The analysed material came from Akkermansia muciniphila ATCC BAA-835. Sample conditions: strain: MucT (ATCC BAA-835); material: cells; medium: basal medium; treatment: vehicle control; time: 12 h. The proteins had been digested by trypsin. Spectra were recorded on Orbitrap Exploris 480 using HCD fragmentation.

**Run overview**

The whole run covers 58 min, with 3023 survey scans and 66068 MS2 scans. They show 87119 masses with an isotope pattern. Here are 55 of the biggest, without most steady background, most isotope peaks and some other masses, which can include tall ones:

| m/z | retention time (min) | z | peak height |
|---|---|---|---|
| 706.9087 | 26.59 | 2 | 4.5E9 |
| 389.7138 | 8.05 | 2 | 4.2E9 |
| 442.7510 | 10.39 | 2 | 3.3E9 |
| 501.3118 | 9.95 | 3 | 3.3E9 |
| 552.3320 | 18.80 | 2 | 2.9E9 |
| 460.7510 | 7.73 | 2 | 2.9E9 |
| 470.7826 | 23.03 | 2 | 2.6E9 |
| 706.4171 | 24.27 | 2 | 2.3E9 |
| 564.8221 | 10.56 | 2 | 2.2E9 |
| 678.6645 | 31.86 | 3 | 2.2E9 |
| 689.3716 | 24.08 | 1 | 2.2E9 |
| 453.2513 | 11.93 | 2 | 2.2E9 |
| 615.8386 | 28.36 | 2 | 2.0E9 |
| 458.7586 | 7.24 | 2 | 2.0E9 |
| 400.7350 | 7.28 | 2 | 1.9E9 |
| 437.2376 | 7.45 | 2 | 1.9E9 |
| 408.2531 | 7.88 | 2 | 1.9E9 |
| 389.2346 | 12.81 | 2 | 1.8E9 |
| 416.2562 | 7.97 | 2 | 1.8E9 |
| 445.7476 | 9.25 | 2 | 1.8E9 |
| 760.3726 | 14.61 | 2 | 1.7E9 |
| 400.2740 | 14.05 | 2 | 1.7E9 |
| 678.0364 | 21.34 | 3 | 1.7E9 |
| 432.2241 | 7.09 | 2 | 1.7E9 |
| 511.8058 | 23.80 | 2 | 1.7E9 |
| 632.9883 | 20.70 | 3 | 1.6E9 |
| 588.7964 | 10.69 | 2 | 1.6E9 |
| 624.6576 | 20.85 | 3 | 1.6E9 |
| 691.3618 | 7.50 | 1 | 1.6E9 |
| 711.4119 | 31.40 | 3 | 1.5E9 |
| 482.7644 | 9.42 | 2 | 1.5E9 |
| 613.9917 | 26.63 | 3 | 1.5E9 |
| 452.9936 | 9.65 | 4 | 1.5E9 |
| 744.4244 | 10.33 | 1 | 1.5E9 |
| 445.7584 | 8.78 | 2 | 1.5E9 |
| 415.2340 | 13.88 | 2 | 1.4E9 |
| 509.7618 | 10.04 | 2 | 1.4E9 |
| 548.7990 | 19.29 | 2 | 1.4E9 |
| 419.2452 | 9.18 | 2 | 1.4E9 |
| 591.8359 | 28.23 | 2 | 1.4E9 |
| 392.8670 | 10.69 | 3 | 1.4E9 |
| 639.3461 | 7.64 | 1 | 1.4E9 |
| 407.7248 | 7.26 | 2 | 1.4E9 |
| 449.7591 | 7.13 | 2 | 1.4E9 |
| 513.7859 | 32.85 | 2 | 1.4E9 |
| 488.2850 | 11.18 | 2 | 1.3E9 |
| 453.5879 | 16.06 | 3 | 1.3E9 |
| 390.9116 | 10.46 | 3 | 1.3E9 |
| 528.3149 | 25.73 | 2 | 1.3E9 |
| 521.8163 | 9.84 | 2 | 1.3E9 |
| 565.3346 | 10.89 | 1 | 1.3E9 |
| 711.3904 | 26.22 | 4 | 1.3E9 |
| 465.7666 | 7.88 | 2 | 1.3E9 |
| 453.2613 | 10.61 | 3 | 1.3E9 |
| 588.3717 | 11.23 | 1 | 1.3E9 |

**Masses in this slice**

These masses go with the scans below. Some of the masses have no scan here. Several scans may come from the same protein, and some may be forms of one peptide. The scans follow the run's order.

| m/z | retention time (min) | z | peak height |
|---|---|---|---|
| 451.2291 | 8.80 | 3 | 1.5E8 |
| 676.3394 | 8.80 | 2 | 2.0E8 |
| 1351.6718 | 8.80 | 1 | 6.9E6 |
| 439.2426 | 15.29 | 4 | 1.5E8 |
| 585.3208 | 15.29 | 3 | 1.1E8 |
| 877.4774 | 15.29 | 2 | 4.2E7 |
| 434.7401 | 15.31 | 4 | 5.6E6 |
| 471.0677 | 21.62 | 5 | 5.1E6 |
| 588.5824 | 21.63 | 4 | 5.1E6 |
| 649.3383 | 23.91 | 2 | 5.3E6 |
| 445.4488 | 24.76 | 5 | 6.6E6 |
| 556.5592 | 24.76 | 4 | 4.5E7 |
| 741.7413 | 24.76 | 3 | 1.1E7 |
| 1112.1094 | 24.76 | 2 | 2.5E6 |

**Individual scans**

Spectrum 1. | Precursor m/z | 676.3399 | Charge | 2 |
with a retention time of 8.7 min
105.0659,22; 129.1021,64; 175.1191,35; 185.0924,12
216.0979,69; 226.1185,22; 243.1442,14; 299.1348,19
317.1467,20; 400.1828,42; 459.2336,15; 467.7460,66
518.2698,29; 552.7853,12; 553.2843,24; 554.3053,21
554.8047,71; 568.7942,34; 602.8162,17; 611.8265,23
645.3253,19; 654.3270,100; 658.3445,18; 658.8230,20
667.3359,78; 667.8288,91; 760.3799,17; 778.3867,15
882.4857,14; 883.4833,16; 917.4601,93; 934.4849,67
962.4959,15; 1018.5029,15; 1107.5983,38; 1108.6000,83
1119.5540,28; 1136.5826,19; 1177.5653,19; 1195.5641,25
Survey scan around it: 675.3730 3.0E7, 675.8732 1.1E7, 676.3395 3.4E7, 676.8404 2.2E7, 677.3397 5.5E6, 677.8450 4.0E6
Peptide candidates:
#1 SQTTPYNATGRR (prob. 0.90)
Ion assignments:
* 175.1191 = y(1)
* 934.4849 = y(8)
* 467.7460 = y(8) 2+
* 518.2698 = y(9) 2+
* 1136.5826 = y(10)
* 568.7942 = y(10) 2+
* 216.0979 = b(2)
* 317.1467 = b(3)
* 1177.5653 = b(11)
* 917.4601 = y(8)-NH3
* 459.2336 = y(8)-NH3 2+
* 1018.5029 = y(9)-NH3
* 1119.5540 = y(10)-NH3
* 299.1348 = b(3)-H2O
* 400.1828 = b(4)-H2O
* 667.3359 = precursor-H2O 2+
* 667.8288 = precursor-NH3 2+

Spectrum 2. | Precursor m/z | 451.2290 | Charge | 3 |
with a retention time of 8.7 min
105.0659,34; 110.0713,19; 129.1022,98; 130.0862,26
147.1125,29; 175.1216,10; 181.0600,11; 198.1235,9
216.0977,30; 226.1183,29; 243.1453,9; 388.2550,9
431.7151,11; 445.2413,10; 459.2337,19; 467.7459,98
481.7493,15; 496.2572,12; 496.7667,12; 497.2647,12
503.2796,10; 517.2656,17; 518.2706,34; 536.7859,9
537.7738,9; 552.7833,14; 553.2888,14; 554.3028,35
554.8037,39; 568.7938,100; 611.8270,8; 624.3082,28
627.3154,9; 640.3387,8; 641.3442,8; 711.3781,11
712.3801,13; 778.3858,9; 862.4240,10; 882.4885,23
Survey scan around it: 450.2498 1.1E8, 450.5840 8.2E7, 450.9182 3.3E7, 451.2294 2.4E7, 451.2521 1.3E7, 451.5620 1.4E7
The same neutral mass as scan 1, at another charge and at about the same time. Shared peaks include scan 1's b(2), y(1), y(8) 2+, y(9) 2+ and y(10) 2+.
Peptide candidates:
#1 SQTTPYNATGRR (prob. 0.90)
Ion assignments:
* 175.1216 = y(1)
* 467.7459 = y(8) 2+
* 518.2706 = y(9) 2+
* 568.7938 = y(10) 2+
* 216.0977 = b(2)
* 459.2337 = y(8)-NH3 2+
* 624.3082 = y(11)-NH3 2+
Probably mixed in: KNPQGLAHDAAVK, 3+, precursor 450.25. Ions: y(1) 147.1125, b(2) 243.1453, y(4) 388.2550, y(5) 503.2796, y(6) 640.3387, y(7) 711.3781

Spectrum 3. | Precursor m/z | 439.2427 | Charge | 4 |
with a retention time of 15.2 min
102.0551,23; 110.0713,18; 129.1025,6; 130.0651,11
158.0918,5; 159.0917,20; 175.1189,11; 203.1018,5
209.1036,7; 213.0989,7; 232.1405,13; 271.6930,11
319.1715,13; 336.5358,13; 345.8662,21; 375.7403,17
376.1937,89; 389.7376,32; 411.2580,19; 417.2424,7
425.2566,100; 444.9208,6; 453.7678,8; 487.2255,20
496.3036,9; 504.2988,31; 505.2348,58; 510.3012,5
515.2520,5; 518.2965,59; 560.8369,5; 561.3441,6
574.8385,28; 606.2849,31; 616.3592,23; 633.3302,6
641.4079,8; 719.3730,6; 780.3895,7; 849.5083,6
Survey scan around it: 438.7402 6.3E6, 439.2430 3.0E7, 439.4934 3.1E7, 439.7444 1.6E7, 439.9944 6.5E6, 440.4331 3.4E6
Peptide candidates:
#1 RKTAIAHAWLTEGSGR (prob. 0.99)
Ion assignments:
* 175.1189 = y(1)
* 232.1405 = y(2)
* 319.1715 = y(3)
* 376.1937 = y(4)
* 505.2348 = y(5)
* 606.2849 = y(6)
* 719.3730 = y(7)
* 641.4079 = b(6)
* 389.7376 = b(7) 2+
* 849.5083 = b(8)
* 425.2566 = b(8) 2+
* 518.2965 = b(9) 2+
* 345.8662 = b(9) 3+
* 574.8385 = b(10) 2+
* 417.2424 = b(11) 3+
* 158.0918 = y(1)-NH3
* 487.2255 = y(5)-H2O
* 616.3592 = b(11)-H2O 2+
* 209.1036 = AH internal
* 102.0551 = imm(E)
* 110.0713 = imm(H)
* 159.0917 = imm(W)

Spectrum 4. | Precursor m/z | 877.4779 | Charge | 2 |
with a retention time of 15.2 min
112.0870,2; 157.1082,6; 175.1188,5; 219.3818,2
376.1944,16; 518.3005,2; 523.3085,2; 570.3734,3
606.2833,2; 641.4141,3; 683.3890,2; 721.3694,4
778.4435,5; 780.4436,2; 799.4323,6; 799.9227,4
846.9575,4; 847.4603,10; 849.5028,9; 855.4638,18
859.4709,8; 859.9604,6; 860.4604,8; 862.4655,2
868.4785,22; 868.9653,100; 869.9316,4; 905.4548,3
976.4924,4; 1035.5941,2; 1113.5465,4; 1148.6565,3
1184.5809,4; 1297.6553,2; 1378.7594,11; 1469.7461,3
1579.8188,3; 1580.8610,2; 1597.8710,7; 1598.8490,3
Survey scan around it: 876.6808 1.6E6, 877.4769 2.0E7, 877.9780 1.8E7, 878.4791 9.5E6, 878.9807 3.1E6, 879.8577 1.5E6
The same neutral mass as scan 3, at another charge and at about the same time. The peaks in common include that scan's b(6), b(8), b(9) 2+, y(1), y(4) and y(6).
Peptide candidates:
#1 RKTAIAHAWLTEGSGR (prob. 0.99)
Ion assignments:
* 175.1188 = y(1)
* 376.1944 = y(4)
* 606.2833 = y(6)
* 905.4548 = y(8)
* 976.4924 = y(9)
* 1113.5465 = y(10)
* 1184.5809 = y(11)
* 1297.6553 = y(12)
* 1469.7461 = y(14)
* 1597.8710 = y(15)
* 799.4323 = y(15) 2+
* 570.3734 = b(5)
* 641.4141 = b(6)
* 849.5028 = b(8)
* 1035.5941 = b(9)
* 518.3005 = b(9) 2+
* 1148.6565 = b(10)
* 1378.7594 = b(12)
* 1579.8188 = b(15)
* 157.1082 = y(1)-H2O
* 868.4785 = precursor-H2O 2+
* 868.9653 = precursor-NH3 2+
* 112.0870 = imm(R-NH3)

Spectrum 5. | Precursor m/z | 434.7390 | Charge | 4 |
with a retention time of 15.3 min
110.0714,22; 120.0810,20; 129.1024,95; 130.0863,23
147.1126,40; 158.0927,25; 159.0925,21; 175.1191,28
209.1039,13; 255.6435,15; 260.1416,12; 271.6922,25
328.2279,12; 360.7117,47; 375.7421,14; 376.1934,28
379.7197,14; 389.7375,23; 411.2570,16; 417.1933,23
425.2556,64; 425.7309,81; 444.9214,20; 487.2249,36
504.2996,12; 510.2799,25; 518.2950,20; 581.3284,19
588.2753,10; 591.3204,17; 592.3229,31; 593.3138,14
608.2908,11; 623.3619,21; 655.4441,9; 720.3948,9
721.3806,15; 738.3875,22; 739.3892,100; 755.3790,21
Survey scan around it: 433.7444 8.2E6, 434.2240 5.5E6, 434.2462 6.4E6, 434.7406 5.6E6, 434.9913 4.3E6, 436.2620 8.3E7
Peptide candidates:
#1 RKTAIAHAWLTE[Dehydrated]GSGR (prob. 0.30)
#2 RKTAIAHAWLT[Dehydrated]EGSGR (prob. 0.05)
Too few site-determining ions to place the modification firmly.
Ion assignments, assuming the first:
* 175.1191 = y(1)
* 376.1934 = y(4)
* 487.2249 = y(5)
* 588.2753 = y(6)
* 389.7375 = b(7) 2+
* 425.2556 = b(8) 2+
* 518.2950 = b(9) 2+
* 158.0927 = y(1)-NH3
* 110.0714 = imm(H)
* 159.0925 = imm(W)

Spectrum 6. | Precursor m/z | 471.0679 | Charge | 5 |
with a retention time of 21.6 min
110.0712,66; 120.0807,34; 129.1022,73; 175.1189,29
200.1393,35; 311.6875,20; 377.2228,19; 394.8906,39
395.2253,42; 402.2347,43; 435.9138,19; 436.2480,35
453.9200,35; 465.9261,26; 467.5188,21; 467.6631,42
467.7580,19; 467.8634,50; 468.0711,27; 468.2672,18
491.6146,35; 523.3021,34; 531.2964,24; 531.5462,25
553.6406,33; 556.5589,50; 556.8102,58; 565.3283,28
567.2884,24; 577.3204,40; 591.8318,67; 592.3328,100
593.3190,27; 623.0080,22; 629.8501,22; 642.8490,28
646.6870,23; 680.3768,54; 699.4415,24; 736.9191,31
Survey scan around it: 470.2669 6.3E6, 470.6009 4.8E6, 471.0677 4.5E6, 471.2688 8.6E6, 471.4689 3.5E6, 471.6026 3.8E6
Peptide candidates:
#1 KTAIAHAWLTEGSGRITINRR (prob. 0.90)
Ion assignments:
* 175.1189 = y(1)
* 565.3283 = y(10) 2+
* 377.2228 = y(10) 3+
* 629.8501 = y(11) 2+
* 680.3768 = y(12) 2+
* 453.9200 = y(12) 3+
* 736.9191 = y(13) 2+
* 491.6146 = y(13) 3+
* 553.6406 = y(14) 3+
* 577.3204 = y(15) 3+
* 623.0080 = y(16) 3+
* 646.6870 = y(17) 3+
* 311.6875 = b(6) 2+
* 467.6631 = precursor-NH3 5+
* 110.0712 = imm(H)
* 467.8634 = precursor-NH3 5+ M+1

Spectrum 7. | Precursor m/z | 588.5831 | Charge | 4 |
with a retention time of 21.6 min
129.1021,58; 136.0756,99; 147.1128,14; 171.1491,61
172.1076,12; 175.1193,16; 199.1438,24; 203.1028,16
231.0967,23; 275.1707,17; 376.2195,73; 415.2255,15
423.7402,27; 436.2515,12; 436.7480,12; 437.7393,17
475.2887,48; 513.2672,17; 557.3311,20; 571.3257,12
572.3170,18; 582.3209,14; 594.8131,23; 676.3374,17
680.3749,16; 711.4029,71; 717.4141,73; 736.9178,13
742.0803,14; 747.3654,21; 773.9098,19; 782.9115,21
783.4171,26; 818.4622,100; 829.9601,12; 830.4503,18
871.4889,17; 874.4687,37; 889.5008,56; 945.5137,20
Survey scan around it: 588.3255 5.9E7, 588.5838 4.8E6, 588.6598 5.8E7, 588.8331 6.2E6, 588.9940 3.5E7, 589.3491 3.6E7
Same neutral mass as scan 6, in a different charge state and at about the same time. Shared peaks include that scan's y(1), y(12) 2+ and y(13) 2+.
Peptide candidates:
#1 KTAIAHAWLTEGSGRITINRR (prob. 0.60)
Ion assignments:
* 175.1193 = y(1)
* 680.3749 = y(12) 2+
* 736.9178 = y(13) 2+
* 829.9601 = y(14) 2+
* 945.5137 = b(18)-NH3 2+
Probably mixed in: VVKTEPGYATELVTQK, 3+, precursor 588.33. Ions: y(1) 147.1128, b(2) 199.1438, y(2) 275.1707, y(3) 376.2195, y(4) 475.2887, b(5) 557.3311, b(7) 711.4029, y(6) 717.4141, y(7) 818.4622, b(8) 874.4687, y(8) 889.5008

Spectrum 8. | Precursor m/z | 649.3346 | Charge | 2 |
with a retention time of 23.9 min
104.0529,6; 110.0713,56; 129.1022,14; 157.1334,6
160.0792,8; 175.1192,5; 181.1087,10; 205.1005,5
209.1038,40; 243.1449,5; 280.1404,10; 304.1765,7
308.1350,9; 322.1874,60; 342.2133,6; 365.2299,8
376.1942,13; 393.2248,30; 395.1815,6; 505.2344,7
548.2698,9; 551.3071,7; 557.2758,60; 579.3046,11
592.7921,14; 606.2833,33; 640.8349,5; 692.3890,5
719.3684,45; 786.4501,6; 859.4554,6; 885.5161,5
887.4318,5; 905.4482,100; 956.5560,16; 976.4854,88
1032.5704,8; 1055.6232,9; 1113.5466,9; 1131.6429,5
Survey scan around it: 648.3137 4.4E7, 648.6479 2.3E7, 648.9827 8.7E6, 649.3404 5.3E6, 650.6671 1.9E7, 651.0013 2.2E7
Relative to scan 4, the neutral mass is about 456.29 Da lighter. Recurring here: that scan's y(1), y(4), y(6), y(8), y(9) and y(10). Shifted by that mass: that scan's b(8) to 393.2248 (b(4) here), b(9) to 579.3046 (b(5) here).
Peptide candidates:
#1 IAHAWLTEGSGR (prob. 0.99)
Ion assignments:
* 175.1192 = y(1)
* 376.1942 = y(4)
* 505.2344 = y(5)
* 606.2833 = y(6)
* 719.3684 = y(7)
* 905.4482 = y(8)
* 976.4854 = y(9)
* 1113.5466 = y(10)
* 557.2758 = y(10) 2+
* 592.7921 = y(11) 2+
* 322.1874 = b(3)
* 393.2248 = b(4)
* 579.3046 = b(5)
* 692.3890 = b(6)
* 887.4318 = y(8)-H2O
* 548.2698 = y(10)-H2O 2+
* 304.1765 = b(3)-H2O
* 157.1334 = a(2)
* 365.2299 = a(4)
* 551.3071 = a(5)
* 181.1087 = AH-CO internal
* 209.1038 = AH internal
* 280.1404 = AHA internal
* 395.1815 = HAW internal
* 110.0713 = imm(H)

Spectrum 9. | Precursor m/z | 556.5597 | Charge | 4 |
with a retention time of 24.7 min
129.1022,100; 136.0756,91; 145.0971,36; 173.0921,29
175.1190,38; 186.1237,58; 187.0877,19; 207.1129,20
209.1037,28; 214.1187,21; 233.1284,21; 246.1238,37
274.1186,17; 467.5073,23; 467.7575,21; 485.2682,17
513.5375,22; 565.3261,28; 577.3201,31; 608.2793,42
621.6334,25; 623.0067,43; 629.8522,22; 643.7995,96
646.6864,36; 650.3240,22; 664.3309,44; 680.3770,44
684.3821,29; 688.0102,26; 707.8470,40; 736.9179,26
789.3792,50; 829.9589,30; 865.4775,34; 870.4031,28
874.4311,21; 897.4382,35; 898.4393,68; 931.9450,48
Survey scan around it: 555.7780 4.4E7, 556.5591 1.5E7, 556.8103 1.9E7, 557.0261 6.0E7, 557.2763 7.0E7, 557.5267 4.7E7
Compared with scan 6, the neutral mass is about 128.09 Da lighter. Recurring here: that scan's y(1), y(10) 2+, y(11) 2+, y(12) 2+, y(13) 2+, y(15) 3+, y(16) 3+ and y(17) 3+.
Peptide candidates:
#1 TAIAHAWLTEGSGRITINRR (prob. 0.99)
Ion assignments:
* 175.1190 = y(1)
* 565.3261 = y(10) 2+
* 629.8522 = y(11) 2+
* 680.3770 = y(12) 2+
* 736.9179 = y(13) 2+
* 829.9589 = y(14) 2+
* 865.4775 = y(15) 2+
* 577.3201 = y(15) 3+
* 623.0067 = y(16) 3+
* 646.6864 = y(17) 3+
* 485.2682 = y(17) 4+
* 684.3821 = y(18) 3+
* 513.5375 = y(18) 4+
* 173.0921 = b(2)
* 145.0971 = a(2)

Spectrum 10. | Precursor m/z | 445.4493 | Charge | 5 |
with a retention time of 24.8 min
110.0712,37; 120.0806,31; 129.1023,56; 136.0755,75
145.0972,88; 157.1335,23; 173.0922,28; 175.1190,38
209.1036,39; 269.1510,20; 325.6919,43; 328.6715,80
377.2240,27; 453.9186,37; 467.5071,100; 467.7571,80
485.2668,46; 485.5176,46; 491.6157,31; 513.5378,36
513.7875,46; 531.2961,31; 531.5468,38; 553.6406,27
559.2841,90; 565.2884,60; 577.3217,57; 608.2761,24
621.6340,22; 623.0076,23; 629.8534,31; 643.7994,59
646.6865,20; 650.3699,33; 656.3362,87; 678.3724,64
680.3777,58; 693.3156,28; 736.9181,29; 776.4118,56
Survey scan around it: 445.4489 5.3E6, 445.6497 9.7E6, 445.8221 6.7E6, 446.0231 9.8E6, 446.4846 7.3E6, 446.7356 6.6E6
The same neutral mass as scan 9, at another charge and at about the same time. Recurring here: scan 9's b(2), y(1), y(11) 2+, y(12) 2+, y(13) 2+, y(15) 3+, y(16) 3+ and y(17) 3+.
Peptide candidates:
#1 TAIAHAWLTEGSGRITINRR (prob. 0.99)
Ion assignments:
* 175.1190 = y(1)
* 377.2240 = y(10) 3+
* 629.8534 = y(11) 2+
* 680.3777 = y(12) 2+
* 453.9186 = y(12) 3+
* 736.9181 = y(13) 2+
* 491.6157 = y(13) 3+
* 553.6406 = y(14) 3+
* 577.3217 = y(15) 3+
* 623.0076 = y(16) 3+
* 646.6865 = y(17) 3+
* 173.0922 = b(2)
* 145.0972 = a(2)
* 110.0712 = imm(H)
Probably mixed in: FRNFLPPESAR, 3+, precursor 445.24. Ions: y(5) 559.2841, b(4) 565.2884, y(6) 656.3362, b(5) 678.3724

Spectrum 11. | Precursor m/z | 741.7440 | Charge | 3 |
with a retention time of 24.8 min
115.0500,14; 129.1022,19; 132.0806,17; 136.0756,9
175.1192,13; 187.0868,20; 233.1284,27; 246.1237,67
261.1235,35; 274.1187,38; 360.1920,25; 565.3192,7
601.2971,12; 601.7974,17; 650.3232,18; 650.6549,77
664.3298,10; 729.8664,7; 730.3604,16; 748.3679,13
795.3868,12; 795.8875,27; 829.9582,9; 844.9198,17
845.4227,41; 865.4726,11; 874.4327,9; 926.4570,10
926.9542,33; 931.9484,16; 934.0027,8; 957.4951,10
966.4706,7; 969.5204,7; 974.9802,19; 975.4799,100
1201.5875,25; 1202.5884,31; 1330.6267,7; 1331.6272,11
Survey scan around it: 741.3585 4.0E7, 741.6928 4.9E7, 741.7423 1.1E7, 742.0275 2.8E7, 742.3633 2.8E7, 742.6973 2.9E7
Same neutral mass as scan 9, at another charge and at about the same time. Recurring here: that scan's y(1), y(14) 2+ and y(15) 2+.
Peptide candidates:
#1 TAIAHAWLTEGSGRITINRR (prob. 0.90)
Ion assignments:
* 175.1192 = y(1)
* 829.9582 = y(14) 2+
* 865.4726 = y(15) 2+
* 934.0027 = y(16) 2+
* 969.5204 = y(17) 2+
* 565.3192 = b(6)

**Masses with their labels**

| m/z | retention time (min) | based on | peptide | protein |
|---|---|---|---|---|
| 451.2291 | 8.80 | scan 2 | SQTTPYNATGRR | rpsI |
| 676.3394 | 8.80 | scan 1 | SQTTPYNATGRR | rpsI |
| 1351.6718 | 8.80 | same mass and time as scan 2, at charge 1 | SQTTPYNATGRR | rpsI |
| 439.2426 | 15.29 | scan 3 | RKTAIAHAWLTEGSGR | rpsI |
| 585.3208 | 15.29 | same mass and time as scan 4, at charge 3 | RKTAIAHAWLTEGSGR | rpsI |
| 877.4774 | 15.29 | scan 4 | RKTAIAHAWLTEGSGR | rpsI |
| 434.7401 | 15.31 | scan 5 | RKTAIAHAWLTE[Dehydrated]GSGR (only a guess) | rpsI, if the peptide is right |
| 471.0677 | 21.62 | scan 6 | KTAIAHAWLTEGSGRITINRR | rpsI |
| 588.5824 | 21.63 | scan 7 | KTAIAHAWLTEGSGRITINRR (uncertain) | rpsI, if the peptide is right |
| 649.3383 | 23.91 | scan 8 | IAHAWLTEGSGR | rpsI |
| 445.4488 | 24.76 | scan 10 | TAIAHAWLTEGSGRITINRR | rpsI |
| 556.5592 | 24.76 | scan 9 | TAIAHAWLTEGSGRITINRR | rpsI |
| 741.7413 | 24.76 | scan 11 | TAIAHAWLTEGSGRITINRR | rpsI |
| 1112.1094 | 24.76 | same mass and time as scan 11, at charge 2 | TAIAHAWLTEGSGRITINRR | rpsI |

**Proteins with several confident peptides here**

- Scans 1, 2, 3, 4, 6, 8, 9, 10 and 11: 5 peptides of Small ribosomal subunit protein uS9 (rpsI, B2URH5). These scans cover residues 2-34 of its 131 residues. Scans 5 and 7 may belong here too.